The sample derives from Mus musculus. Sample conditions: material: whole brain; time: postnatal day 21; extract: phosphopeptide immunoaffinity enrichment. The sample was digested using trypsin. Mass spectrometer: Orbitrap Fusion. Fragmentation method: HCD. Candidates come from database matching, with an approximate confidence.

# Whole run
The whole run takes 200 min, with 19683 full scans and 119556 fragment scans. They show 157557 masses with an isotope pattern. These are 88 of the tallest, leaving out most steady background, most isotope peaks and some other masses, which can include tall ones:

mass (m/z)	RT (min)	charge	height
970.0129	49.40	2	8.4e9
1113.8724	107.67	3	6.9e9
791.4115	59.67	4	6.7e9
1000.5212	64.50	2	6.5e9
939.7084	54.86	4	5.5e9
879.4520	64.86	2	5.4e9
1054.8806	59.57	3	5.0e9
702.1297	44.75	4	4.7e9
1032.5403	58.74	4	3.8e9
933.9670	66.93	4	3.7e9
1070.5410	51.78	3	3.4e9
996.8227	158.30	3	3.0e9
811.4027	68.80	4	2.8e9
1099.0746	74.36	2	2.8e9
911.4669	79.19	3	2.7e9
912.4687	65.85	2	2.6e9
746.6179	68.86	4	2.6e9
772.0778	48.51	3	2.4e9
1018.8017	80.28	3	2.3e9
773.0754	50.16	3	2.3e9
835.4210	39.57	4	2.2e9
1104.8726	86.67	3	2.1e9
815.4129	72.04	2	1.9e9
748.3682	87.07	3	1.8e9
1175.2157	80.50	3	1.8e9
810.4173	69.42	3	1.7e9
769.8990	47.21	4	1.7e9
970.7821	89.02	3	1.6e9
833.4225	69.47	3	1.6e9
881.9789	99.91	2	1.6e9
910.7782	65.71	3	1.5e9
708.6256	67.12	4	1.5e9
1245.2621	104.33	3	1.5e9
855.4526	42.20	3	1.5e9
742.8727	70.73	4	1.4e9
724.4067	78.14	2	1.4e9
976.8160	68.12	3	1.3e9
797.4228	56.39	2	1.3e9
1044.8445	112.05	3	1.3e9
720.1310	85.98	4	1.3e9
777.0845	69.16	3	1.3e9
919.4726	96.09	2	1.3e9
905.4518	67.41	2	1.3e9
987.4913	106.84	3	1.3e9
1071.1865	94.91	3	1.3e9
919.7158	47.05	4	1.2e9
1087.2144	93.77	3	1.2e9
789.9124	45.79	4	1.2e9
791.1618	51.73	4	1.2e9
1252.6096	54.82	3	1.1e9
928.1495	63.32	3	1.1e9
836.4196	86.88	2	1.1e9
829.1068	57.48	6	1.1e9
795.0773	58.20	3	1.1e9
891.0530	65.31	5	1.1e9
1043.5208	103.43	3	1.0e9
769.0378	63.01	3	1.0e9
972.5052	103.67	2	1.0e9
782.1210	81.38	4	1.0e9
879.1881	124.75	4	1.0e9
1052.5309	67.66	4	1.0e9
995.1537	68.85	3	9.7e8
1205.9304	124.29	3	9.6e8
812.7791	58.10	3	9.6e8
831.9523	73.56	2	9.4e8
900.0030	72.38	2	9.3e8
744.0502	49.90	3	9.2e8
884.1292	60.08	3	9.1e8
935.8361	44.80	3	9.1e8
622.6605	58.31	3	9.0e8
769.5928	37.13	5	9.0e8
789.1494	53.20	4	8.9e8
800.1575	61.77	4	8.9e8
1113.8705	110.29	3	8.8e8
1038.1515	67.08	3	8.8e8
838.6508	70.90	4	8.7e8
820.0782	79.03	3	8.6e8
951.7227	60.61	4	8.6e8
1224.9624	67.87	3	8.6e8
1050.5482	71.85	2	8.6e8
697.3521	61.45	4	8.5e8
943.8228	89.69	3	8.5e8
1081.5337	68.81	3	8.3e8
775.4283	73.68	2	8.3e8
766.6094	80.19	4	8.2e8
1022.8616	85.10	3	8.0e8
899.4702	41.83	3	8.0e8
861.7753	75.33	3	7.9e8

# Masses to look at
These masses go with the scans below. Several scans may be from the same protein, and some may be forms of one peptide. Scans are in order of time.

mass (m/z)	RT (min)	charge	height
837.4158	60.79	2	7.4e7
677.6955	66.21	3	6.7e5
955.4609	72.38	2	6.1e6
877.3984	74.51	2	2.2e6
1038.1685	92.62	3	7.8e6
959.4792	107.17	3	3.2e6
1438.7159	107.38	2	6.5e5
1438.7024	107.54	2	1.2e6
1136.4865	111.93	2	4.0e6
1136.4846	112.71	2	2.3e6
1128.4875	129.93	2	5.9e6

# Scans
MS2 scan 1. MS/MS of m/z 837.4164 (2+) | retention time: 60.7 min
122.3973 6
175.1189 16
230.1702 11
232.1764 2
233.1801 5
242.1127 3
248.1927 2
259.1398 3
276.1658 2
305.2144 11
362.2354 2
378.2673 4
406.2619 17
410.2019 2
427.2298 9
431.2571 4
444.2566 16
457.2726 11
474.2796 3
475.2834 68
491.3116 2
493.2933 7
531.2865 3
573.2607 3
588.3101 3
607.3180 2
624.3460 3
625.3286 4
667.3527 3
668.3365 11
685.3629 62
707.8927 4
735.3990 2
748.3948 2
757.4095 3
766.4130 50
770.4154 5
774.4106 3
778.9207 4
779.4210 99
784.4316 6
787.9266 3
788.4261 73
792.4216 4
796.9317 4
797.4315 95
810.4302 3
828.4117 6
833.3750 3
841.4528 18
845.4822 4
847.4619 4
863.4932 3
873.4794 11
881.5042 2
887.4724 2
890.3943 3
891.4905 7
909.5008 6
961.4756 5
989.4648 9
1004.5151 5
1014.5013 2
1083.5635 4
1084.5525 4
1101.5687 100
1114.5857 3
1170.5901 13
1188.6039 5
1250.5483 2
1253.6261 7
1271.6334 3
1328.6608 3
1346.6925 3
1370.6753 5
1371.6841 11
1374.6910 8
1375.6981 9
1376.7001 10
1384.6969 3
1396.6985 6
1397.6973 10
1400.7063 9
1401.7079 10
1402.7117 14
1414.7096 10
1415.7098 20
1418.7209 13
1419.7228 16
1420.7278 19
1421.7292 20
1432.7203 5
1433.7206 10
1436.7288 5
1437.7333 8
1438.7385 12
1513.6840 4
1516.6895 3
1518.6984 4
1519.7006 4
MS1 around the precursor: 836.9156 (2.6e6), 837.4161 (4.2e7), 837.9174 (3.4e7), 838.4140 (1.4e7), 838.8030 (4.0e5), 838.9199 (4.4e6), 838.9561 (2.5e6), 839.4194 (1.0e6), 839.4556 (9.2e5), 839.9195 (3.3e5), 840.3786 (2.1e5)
ID: (+304.21)-TS(+79.97)PYGVPGSPATR (99%)
Source protein: Potassium/sodium hyperpolarization-activated cyclic nucleotide-gated channel 2 (Hcn2, O88703)
Interpreted peaks: [(175.1189, "y1+"), (276.1658, "y2+"), (444.2566, "y4+"), (531.2865, "y5+"), (588.3101, "y6+"), (685.3629, "y7+"), (784.4316, "y8+"), (841.4528, "y9+"), (1004.5151, "y10+"), (1101.5687, "y11+"), (406.2619, "b1+"), (573.2607, "b2+"), (833.3750, "b4+"), (890.3943, "b5+"), (989.4648, "b6+"), (259.1398, "y2-NH3+"), (427.2298, "y4-NH3+"), (667.3527, "y7-H2O+"), (668.3365, "y7-NH3+"), (766.4130, "y8-H2O+"), (1083.5635, "y11-H2O+"), (1170.5901, "y12-H3PO4+"), (1250.5483, "y12-H2O+"), (475.2834, "b2-H3PO4+"), (735.3990, "b4-H3PO4+"), (792.4216, "b5-H3PO4+"), (891.4905, "b6-H3PO4+"), (378.2673, "a1+"), (961.4756, "a6+"), (788.4261, "p-H3PO4++"), (828.4117, "p-H2O++"), (242.1127, "int PGS"), (410.2019, "int PGSPA"), (305.2144, "tag ion")]

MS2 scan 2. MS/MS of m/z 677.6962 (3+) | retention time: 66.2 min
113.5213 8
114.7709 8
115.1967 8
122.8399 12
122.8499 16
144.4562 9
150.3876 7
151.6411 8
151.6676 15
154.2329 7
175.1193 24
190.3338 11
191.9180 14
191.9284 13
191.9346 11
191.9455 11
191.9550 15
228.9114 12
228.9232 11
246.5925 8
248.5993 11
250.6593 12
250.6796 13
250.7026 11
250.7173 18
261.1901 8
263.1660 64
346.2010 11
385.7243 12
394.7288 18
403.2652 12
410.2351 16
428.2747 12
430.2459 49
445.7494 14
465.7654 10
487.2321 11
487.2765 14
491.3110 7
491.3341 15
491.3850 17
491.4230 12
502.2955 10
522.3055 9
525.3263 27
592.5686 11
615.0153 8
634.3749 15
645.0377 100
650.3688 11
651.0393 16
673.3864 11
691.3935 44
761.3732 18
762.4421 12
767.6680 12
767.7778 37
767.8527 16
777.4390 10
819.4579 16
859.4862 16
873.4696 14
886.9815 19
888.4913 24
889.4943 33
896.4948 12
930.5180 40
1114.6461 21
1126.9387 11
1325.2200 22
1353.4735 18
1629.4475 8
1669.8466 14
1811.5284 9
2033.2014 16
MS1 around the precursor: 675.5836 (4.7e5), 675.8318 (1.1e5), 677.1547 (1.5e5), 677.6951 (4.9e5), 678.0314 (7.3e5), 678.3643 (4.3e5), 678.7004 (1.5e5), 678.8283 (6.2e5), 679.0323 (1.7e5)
ID: (+304.21)-LSEGPAALAGPAS(+79.97)PPRR (99%)
Source protein: AP-4 complex accessory subunit RUSC2 (Rusc2, Q80U22)
Interpreted peaks: [(175.1193, "y1+"), (428.2747, "y3+"), (525.3263, "y4+"), (263.1660, "y4++"), (634.3749, "b3+"), (691.3935, "b4+"), (859.4862, "b6+"), (930.5180, "b7+"), (1114.6461, "b9+"), (762.4421, "y7-H3PO4+"), (819.4579, "y8-H3PO4+"), (410.2351, "y8-H3PO4++"), (445.7494, "y9-H3PO4++"), (502.2955, "y10-H3PO4++"), (650.3688, "y14-H3PO4++"), (673.3864, "b4-H2O+"), (645.0377, "p-H3PO4+++")]

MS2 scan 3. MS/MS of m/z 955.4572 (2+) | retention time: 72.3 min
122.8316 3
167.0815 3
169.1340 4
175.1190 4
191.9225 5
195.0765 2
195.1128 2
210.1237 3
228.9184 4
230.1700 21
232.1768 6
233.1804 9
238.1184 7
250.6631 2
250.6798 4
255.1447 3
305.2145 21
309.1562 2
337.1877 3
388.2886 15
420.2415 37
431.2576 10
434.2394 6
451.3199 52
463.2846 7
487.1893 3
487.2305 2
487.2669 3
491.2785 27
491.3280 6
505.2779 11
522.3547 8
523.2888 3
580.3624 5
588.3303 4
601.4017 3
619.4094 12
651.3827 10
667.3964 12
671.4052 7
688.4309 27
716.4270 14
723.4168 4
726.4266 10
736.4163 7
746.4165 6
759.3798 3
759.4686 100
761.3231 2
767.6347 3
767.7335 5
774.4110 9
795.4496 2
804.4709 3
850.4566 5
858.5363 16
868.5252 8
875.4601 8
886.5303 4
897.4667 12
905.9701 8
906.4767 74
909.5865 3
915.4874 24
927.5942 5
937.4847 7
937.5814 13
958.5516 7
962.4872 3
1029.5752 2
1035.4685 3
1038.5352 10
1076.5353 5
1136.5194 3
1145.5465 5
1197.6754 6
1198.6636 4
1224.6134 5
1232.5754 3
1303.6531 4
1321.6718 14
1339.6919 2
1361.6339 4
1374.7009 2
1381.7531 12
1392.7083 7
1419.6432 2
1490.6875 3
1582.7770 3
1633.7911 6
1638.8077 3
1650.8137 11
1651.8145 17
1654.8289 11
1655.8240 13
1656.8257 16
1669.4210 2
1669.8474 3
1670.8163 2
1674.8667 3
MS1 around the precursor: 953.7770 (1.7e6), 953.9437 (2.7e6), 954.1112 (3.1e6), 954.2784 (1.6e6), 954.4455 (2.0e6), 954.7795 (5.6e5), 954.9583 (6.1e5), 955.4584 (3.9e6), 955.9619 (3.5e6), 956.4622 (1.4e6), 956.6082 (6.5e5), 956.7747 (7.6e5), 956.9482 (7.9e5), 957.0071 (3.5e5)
ID: (+304.21)-DAPWTSNS(+79.97)SEK(+304.21) (98%)
Source protein: Vigilin (Hdlbp, Q8VDJ3)
Interpreted peaks: [(451.3199, "y1+"), (580.3624, "y2+"), (667.3964, "y3+"), (1035.4685, "y6+"), (1136.5194, "y7+"), (1419.6432, "y9+"), (1490.6875, "y10+"), (420.2415, "b1+"), (491.2785, "b2+"), (588.3303, "b3+"), (774.4110, "b4+"), (875.4601, "b5+"), (962.4872, "b6+"), (1076.5353, "b7+"), (736.4163, "y4-H3PO4+"), (850.4566, "y5-H3PO4+"), (937.4847, "y6-H3PO4+"), (1038.5352, "y7-H3PO4+"), (1224.6134, "y8-H3PO4+"), (1321.6718, "y9-H3PO4+"), (1392.7083, "y10-H3PO4+"), (1145.5465, "b8-H3PO4+"), (1361.6339, "b10-H3PO4+"), (463.2846, "a2+"), (746.4165, "a4+"), (906.4767, "p-H3PO4++"), (305.2145, "tag ion")]

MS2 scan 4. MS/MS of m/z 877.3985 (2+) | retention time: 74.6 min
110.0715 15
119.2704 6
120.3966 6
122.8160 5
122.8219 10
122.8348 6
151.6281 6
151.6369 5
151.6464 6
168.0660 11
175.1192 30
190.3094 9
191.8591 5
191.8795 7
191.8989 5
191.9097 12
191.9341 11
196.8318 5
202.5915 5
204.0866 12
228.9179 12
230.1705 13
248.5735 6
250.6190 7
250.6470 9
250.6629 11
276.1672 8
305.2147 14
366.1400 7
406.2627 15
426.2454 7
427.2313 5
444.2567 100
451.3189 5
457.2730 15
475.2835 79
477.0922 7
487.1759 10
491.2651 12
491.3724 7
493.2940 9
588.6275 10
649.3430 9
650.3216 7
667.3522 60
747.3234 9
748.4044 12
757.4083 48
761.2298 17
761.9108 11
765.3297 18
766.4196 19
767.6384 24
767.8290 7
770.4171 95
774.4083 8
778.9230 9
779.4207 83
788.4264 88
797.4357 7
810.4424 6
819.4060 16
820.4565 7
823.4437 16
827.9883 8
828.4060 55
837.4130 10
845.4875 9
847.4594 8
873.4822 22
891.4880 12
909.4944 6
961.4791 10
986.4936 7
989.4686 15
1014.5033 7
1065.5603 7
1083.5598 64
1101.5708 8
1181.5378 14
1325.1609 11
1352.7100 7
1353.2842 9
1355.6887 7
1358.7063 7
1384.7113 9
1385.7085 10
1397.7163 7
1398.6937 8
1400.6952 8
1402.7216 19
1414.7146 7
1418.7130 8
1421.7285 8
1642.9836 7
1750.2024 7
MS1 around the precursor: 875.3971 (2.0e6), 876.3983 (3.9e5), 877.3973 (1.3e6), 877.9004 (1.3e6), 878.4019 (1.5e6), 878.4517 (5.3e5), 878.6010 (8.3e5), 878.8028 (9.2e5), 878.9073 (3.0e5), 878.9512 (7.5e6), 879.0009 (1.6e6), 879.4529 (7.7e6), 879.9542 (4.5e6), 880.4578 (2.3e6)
Compared with scan 1, the neutral mass is about 79.96 Da heavier. The peaks in common include scan 1's b1+, b6+, y1+, y2+ and y4+. Moved by the same mass: that scan's y7+ to 765.3297, y11+ to 1181.5378.
ID: (+304.21)-TS(+79.97)PYGVPGS(+79.97)PATR (99%)
Source protein: Potassium/sodium hyperpolarization-activated cyclic nucleotide-gated channel 2 (Hcn2, O88703)
Interpreted peaks: [(175.1192, "y1+"), (276.1672, "y2+"), (444.2567, "y4+"), (765.3297, "y7+"), (1181.5378, "y11+"), (406.2627, "b1+"), (989.4686, "b6+"), (426.2454, "y4-H2O+"), (427.2313, "y4-NH3+"), (667.3522, "y7-H3PO4+"), (747.3234, "y7-H2O+"), (766.4196, "y8-H3PO4+"), (823.4437, "y9-H3PO4+"), (1083.5598, "y11-H3PO4+"), (475.2835, "b2-H3PO4+"), (891.4880, "b6-H3PO4+"), (961.4791, "a6+"), (828.4060, "p-H3PO4++"), (305.2147, "tag ion")]

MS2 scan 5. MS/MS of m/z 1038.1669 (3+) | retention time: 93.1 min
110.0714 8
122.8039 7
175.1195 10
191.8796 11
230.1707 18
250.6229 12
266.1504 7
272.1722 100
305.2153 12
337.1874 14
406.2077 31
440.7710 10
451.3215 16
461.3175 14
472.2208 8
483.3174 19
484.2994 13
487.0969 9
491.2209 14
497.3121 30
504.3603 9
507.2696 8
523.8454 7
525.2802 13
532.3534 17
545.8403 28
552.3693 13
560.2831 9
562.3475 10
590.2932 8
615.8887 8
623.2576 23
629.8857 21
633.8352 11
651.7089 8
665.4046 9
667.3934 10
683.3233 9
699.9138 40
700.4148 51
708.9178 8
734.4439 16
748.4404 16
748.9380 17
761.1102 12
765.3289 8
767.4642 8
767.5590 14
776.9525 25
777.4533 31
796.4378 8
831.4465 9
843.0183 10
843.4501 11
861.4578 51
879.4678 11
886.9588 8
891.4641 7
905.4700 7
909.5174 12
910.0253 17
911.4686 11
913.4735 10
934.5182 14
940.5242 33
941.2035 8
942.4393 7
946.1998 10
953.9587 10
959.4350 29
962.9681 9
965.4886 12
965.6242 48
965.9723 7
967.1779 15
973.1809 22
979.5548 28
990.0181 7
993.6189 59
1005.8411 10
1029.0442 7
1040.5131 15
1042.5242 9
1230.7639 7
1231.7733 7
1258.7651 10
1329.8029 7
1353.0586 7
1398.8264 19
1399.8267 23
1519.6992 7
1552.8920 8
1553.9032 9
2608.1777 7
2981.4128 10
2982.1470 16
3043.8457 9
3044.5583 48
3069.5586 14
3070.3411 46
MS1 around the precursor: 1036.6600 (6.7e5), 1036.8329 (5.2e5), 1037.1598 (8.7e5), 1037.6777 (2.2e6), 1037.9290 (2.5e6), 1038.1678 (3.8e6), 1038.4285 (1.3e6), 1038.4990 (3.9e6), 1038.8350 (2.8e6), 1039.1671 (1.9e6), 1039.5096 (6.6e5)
ID: (+304.21)-RAPPGPLPPAAS(+79.97)PGPPAAS(+79.97)PPAAPSS(+79.97)PR (95%)
Source protein: Potassium/sodium hyperpolarization-activated cyclic nucleotide-gated channel 2 (Hcn2, O88703)
Interpreted peaks: [(175.1195, "y1+"), (272.1722, "y2+"), (623.2576, "y5+"), (765.3289, "y7+"), (959.4350, "y9+"), (461.3175, "b1+"), (532.3534, "b2+"), (440.7710, "b6++"), (993.6189, "b7+"), (497.3121, "b7++"), (545.8403, "b8++"), (1258.7651, "b10+"), (629.8857, "b10++"), (1329.8029, "b11+"), (665.4046, "b11++"), (525.2802, "y5-H3PO4+"), (861.4578, "y9-H3PO4+"), (1398.8264, "b12-H3PO4+"), (699.9138, "b12-H3PO4++"), (748.4404, "b13-H3PO4++"), (1552.8920, "b14-H3PO4+"), (776.9525, "b14-H3PO4++"), (909.5174, "b17-H3PO4++"), (504.3603, "a2+"), (965.6242, "a7+"), (1230.7639, "a10+"), (266.1504, "int APP"), (337.1874, "int PPAA"), (305.2153, "tag ion"), (700.4148, "b12-H3PO4++ isotope"), (748.9380, "b13-H3PO4++ isotope"), (777.4533, "b14-H3PO4++ isotope"), (910.0253, "b17-H3PO4++ isotope"), (1231.7733, "a10+ isotope"), (1399.8267, "b12-H3PO4+ isotope"), (1553.9032, "b14-H3PO4+ isotope")]

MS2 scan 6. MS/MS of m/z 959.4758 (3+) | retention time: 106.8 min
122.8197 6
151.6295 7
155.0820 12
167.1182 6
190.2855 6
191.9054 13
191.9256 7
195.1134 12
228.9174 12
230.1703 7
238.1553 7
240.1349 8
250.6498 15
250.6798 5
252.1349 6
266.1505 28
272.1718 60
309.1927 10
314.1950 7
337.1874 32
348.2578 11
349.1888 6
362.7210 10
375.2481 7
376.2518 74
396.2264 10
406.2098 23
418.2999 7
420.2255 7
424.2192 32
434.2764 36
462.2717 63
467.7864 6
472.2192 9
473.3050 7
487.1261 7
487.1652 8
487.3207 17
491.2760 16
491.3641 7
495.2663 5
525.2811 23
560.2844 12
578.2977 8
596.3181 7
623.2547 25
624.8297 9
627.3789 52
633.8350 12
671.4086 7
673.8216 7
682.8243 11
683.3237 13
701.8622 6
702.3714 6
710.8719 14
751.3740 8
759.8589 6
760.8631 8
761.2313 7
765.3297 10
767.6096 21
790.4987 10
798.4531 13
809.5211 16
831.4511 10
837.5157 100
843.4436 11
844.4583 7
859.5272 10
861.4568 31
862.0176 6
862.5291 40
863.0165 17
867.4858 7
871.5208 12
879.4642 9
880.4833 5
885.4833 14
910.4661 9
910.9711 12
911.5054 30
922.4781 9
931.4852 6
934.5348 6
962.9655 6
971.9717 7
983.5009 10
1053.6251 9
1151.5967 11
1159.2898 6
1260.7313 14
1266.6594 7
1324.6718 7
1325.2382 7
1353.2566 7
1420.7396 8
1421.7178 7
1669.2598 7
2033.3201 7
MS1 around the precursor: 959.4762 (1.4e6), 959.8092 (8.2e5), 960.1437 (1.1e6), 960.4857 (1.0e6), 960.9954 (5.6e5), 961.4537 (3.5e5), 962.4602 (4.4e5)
Compared with scan 5, this peptide measures about 236.07 Da lighter. The peaks in common include that scan's y2+, y5+ and y7+.
ID: (+304.21)-APPGPLPPAASPGPPAAS(+79.97)PPAAPSS(+79.97)PR (85%); or (+304.21)-APPGPLPPAASPGPPAAS(+79.97)PPAAPS(+79.97)SPR (5%)
The doubt is over which residue is modified.
Source protein: Potassium/sodium hyperpolarization-activated cyclic nucleotide-gated channel 2 (Hcn2, O88703)
Interpreted peaks (best match): [(272.1718, "y2+"), (623.2547, "y5+"), (765.3297, "y7+"), (376.2518, "b1+"), (473.3050, "b2+"), (627.3789, "b4+"), (837.5157, "b6+"), (1260.7313, "b11+"), (525.2811, "y5-H3PO4+"), (596.3181, "y6-H3PO4+"), (861.4568, "y9-H3PO4+"), (682.8243, "y14-H3PO4++"), (759.8589, "y16-H3PO4++"), (348.2578, "a1+"), (809.5211, "a6+"), (240.1349, "int PAA"), (252.1349, "int PPG"), (266.1505, "int PPA"), (337.1874, "int PPAA"), (349.1888, "int PPGP"), (420.2255, "int PGPPA"), (424.2192, "int PPAAS"), (462.2717, "int PPGPL"), (683.3237, "y14-H3PO4++ isotope")]

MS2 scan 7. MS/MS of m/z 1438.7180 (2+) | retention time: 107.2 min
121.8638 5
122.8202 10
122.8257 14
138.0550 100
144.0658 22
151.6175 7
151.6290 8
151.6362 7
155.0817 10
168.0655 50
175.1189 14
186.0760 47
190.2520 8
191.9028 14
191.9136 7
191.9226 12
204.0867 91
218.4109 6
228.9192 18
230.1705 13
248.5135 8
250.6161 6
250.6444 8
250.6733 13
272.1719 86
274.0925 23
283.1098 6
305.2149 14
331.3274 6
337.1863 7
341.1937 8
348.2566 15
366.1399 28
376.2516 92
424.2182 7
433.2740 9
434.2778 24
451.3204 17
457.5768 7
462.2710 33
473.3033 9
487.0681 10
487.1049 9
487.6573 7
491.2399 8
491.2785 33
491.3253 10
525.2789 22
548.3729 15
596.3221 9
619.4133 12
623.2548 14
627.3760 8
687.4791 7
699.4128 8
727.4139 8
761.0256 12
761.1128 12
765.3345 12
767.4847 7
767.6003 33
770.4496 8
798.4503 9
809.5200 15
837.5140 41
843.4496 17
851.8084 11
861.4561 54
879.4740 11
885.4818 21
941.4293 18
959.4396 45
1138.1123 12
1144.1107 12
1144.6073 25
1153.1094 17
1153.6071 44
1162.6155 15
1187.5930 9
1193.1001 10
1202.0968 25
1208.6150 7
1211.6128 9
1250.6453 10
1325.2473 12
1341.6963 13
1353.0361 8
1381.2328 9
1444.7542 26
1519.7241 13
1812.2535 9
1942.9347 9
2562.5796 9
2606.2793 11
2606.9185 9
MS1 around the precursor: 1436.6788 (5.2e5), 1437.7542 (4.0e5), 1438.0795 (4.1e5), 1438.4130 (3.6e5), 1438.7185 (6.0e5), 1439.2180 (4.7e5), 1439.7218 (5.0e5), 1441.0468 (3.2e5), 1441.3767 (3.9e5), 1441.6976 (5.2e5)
The same neutral mass as scan 6, in a different charge state and at about the same time. A modification may sit on another residue here, which would move the fragments between the two sites. Shared peaks include that scan's b1+, b2+, b4+, b6+, y2+, y5+ and y7+.
ID: (+304.21)-APPGPLPPAAS(+79.97)PGPPAASPPAAPSS(+79.97)PR (70%); or (+304.21)-APPGPLPPAASPGPPAAS(+79.97)PPAAPSS(+79.97)PR (30%)
The doubt is over which residue is modified.
Source protein: Potassium/sodium hyperpolarization-activated cyclic nucleotide-gated channel 2 (Hcn2, O88703)
Interpreted peaks (best match): [(175.1189, "y1+"), (272.1719, "y2+"), (623.2548, "y5+"), (765.3345, "y7+"), (959.4396, "y9+"), (376.2516, "b1+"), (473.3033, "b2+"), (627.3760, "b4+"), (837.5140, "b6+"), (341.1937, "y3-H3PO4+"), (525.2789, "y5-H3PO4+"), (596.3221, "y6-H3PO4+"), (861.4561, "y9-H3PO4+"), (941.4293, "y9-H2O+"), (1341.6963, "y15-H3PO4+"), (1202.0968, "y26-H3PO4++"), (348.2566, "a1+"), (809.5200, "a6+"), (337.1863, "int PPAA"), (424.2182, "int PPAAS"), (462.2710, "int PPGPL"), (305.2149, "tag ion")]

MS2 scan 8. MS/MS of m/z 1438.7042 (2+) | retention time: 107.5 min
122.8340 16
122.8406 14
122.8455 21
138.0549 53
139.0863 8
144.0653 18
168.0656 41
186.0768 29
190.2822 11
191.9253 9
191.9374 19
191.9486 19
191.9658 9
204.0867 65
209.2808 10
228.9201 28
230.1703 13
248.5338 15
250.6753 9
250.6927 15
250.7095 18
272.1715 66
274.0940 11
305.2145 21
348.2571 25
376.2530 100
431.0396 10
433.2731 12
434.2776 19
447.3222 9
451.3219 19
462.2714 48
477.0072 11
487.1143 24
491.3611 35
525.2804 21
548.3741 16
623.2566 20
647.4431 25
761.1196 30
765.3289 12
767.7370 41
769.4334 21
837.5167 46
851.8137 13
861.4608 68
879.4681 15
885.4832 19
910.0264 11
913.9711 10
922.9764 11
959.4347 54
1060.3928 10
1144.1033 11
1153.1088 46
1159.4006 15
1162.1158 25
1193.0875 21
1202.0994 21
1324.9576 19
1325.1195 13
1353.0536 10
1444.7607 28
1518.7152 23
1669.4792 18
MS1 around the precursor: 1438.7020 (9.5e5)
The same neutral mass as scan 6, in a different charge state. Recurring here: scan 6's b1+, b6+, y2+, y5+ and y7+.
ID: (+304.21)-APPGPLPPAASPGPPAAS(+79.97)PPAAPSS(+79.97)PR (60%); or (+304.21)-APPGPLPPAAS(+79.97)PGPPAASPPAAPSS(+79.97)PR (25%)
The doubt is over which residue is modified.
Source protein: Potassium/sodium hyperpolarization-activated cyclic nucleotide-gated channel 2 (Hcn2, O88703)
Interpreted peaks (best match): [(272.1715, "y2+"), (623.2566, "y5+"), (765.3289, "y7+"), (959.4347, "y9+"), (376.2530, "b1+"), (837.5167, "b6+"), (525.2804, "y5-H3PO4+"), (861.4608, "y9-H3PO4+"), (1518.7152, "y16-H3PO4+"), (1202.0994, "y26-H3PO4++"), (348.2571, "a1+"), (462.2714, "int PPGPL"), (305.2145, "tag ion")]

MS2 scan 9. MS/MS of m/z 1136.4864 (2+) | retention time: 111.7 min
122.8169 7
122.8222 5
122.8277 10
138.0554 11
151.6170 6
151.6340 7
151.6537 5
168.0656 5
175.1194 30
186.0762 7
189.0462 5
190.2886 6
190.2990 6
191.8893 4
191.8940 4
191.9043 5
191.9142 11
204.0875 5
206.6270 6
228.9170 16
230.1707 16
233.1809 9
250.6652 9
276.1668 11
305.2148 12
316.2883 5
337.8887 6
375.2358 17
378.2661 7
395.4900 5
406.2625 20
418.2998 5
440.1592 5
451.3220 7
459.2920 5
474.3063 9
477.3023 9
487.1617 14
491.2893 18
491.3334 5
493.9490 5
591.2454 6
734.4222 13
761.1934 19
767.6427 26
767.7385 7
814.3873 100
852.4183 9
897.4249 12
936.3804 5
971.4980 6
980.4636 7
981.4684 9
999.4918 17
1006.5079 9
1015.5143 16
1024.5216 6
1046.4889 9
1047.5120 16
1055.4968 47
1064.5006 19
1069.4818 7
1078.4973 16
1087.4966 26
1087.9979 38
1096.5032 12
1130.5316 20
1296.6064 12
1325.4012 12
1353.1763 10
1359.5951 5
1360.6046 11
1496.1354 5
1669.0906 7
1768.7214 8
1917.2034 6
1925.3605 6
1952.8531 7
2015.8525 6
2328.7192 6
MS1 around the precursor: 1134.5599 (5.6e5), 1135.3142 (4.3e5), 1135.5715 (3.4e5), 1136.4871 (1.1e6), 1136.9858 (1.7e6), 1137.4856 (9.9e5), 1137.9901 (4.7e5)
ID: (+304.21)-TAC(+57.02)TNFMM(+15.99)T(+79.97)PY(+79.97)VVTR (90%); or (+304.21)-TAC(+57.02)TNFM(+15.99)MT(+79.97)PY(+79.97)VVTR (5%)
The doubt is over which residue is modified.
Source protein: Mitogen-activated protein kinase 9 (Mapk9, Q9WTU6)
Interpreted peaks (best match): [(175.1194, "y1+"), (276.1668, "y2+"), (375.2358, "y3+"), (474.3063, "y4+"), (814.3873, "y6+"), (406.2625, "b1+"), (477.3023, "b2+"), (852.4183, "b5+"), (999.4918, "b6+"), (1130.5316, "b7+"), (897.4249, "y7-H3PO4+"), (1768.7214, "y14-H3PO4+"), (459.2920, "b2-H2O+"), (1360.6046, "b9-H3PO4+"), (378.2661, "a1+"), (971.4980, "a6+"), (1087.4966, "p-H3PO4++"), (440.1592, "int PY(+79.97)V"), (305.2148, "tag ion"), (1087.9979, "p-H3PO4++ isotope")]

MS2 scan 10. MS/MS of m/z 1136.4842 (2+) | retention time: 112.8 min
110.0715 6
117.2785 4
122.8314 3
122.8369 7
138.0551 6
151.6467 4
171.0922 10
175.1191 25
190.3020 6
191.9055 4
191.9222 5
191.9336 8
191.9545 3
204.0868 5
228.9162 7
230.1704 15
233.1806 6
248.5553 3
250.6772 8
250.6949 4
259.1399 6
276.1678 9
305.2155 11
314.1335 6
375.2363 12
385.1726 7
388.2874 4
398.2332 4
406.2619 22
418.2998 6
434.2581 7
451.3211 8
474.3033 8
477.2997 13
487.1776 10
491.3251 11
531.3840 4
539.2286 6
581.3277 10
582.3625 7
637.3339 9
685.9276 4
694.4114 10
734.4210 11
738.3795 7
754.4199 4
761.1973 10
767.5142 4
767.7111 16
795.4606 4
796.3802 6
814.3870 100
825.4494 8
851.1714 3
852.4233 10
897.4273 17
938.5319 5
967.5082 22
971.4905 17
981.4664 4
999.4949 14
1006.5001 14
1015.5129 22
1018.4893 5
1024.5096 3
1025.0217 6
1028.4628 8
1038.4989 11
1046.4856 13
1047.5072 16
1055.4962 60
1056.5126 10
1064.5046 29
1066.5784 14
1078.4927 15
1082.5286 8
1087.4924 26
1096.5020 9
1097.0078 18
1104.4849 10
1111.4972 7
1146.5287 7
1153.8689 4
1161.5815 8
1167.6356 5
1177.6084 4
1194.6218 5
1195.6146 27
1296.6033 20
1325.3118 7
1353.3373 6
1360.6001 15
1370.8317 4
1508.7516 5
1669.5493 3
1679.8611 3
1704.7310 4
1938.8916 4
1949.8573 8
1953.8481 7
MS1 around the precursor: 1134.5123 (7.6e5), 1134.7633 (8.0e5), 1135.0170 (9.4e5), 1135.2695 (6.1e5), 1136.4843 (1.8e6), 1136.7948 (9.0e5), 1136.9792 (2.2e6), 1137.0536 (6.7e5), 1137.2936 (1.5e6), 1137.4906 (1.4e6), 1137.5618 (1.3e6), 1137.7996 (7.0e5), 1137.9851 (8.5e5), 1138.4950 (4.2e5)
Same precursor as scan 9. A modification may sit on another residue here, which would move the fragments between the two sites. Shared peaks include that scan's b2+, b5+, b6+, y1+, y2+, y3+, y4+ and y6+.
ID: (+304.21)-TAC(+57.02)TNFM(+15.99)MT(+79.97)PY(+79.97)VVTR (99%)
Source protein: Mitogen-activated protein kinase 9 (Mapk9, Q9WTU6)
Interpreted peaks: [(175.1191, "y1+"), (276.1678, "y2+"), (375.2363, "y3+"), (474.3033, "y4+"), (814.3870, "y6+"), (406.2619, "b1+"), (477.2997, "b2+"), (637.3339, "b3+"), (738.3795, "b4+"), (852.4233, "b5+"), (999.4949, "b6+"), (1146.5287, "b7+"), (259.1399, "y2-NH3+"), (796.3802, "y6-H2O+"), (897.4273, "y7-H3PO4+"), (1028.4628, "y8-H3PO4+"), (1082.5286, "b7-CH4SO+"), (1360.6001, "b9-H3PO4+"), (971.4905, "a6+"), (1087.4924, "p-H3PO4++"), (1104.4849, "p-CH4SO++"), (539.2286, "int PY(+79.97)VV"), (305.2155, "tag ion")]

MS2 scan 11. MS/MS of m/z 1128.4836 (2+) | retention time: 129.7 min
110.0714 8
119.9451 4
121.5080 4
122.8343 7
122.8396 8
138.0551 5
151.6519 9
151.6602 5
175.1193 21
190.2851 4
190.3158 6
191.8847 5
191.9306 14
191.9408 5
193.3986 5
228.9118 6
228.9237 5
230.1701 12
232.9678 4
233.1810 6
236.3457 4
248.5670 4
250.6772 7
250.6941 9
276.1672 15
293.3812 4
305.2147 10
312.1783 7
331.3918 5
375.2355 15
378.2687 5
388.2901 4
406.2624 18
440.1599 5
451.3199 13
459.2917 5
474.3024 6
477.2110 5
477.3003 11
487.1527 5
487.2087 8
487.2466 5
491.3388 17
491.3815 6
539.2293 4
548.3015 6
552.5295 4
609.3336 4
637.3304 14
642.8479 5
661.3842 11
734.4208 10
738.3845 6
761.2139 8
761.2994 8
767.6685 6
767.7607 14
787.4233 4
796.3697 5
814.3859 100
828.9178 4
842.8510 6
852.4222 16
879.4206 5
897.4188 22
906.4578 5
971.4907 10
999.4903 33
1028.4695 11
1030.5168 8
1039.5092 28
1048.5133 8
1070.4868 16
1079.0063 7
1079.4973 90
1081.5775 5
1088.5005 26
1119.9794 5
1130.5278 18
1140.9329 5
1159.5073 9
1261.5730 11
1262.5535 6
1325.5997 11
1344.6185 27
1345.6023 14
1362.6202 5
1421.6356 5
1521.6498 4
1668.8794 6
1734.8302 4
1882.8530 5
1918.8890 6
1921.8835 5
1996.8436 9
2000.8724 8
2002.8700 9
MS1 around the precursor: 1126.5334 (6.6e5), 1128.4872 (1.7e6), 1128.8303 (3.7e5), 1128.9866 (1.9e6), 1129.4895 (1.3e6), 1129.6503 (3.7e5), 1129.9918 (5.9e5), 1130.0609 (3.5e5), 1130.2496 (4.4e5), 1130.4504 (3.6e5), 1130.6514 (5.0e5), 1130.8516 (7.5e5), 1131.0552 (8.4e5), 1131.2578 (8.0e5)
Against scan 10, this peptide measures about 16.00 Da lighter. Shared peaks include scan 10's b4+, b5+, b6+, y1+, y2+, y3+, y4+ and y6+. Moved by the same mass: scan 10's b7+ to 1130.5278.
ID: (+304.21)-TAC(+57.02)TNFMMT(+79.97)PY(+79.97)VVTR (99%)
Source protein: Mitogen-activated protein kinase 9 (Mapk9, Q9WTU6)
Interpreted peaks: [(175.1193, "y1+"), (276.1672, "y2+"), (375.2355, "y3+"), (474.3024, "y4+"), (814.3859, "y6+"), (406.2624, "b1+"), (477.3003, "b2+"), (637.3304, "b3+"), (738.3845, "b4+"), (852.4222, "b5+"), (999.4903, "b6+"), (1130.5278, "b7+"), (1261.5730, "b8+"), (796.3697, "y6-H2O+"), (897.4188, "y7-H3PO4+"), (1028.4695, "y8-H3PO4+"), (1159.5073, "y9-H3PO4+"), (459.2917, "b2-H2O+"), (1344.6185, "b9-H3PO4+"), (378.2687, "a1+"), (609.3336, "a3+"), (971.4907, "a6+"), (1079.4973, "p-H3PO4++"), (1119.9794, "p-NH3++"), (440.1599, "int PY(+79.97)V"), (539.2293, "int PY(+79.97)VV"), (305.2147, "tag ion")]

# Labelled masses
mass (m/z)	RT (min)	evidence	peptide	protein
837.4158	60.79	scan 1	(+304.21)-TS(+79.97)PYGVPGSPATR	Hcn2
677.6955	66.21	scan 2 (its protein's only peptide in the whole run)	(+304.21)-LSEGPAALAGPAS(+79.97)PPRR	Rusc2 (rests on one peptide)
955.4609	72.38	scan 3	(+304.21)-DAPWTSNS(+79.97)SEK(+304.21)	Hdlbp
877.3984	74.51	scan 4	(+304.21)-TS(+79.97)PYGVPGS(+79.97)PATR	Hcn2
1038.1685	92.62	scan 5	(+304.21)-RAPPGPLPPAAS(+79.97)PGPPAAS(+79.97)PPAAPSS(+79.97)PR	Hcn2
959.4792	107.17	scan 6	(+304.21)-APPGPLPPAASPGPPAAS(+79.97)PPAAPSS(+79.97)PR (site uncertain)	Hcn2
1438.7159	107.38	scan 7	(+304.21)-APPGPLPPAAS(+79.97)PGPPAASPPAAPSS(+79.97)PR (site uncertain)	Hcn2
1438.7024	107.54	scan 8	(+304.21)-APPGPLPPAASPGPPAAS(+79.97)PPAAPSS(+79.97)PR (site uncertain)	Hcn2
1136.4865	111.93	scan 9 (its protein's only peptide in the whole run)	(+304.21)-TAC(+57.02)TNFMM(+15.99)T(+79.97)PY(+79.97)VVTR (site uncertain)	Mapk9 (rests on one peptide)
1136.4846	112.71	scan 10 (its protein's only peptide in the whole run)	(+304.21)-TAC(+57.02)TNFM(+15.99)MT(+79.97)PY(+79.97)VVTR	Mapk9 (rests on one peptide)
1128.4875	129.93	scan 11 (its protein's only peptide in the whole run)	(+304.21)-TAC(+57.02)TNFMMT(+79.97)PY(+79.97)VVTR	Mapk9 (rests on one peptide)

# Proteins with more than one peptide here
- Scans 1, 4, 5, 6, 7 and 8: 3 peptides of Potassium/sodium hyperpolarization-activated cyclic nucleotide-gated channel 2 (Hcn2, O88703). These scans cover residues 732-759 and 763-775 of its 863 residues.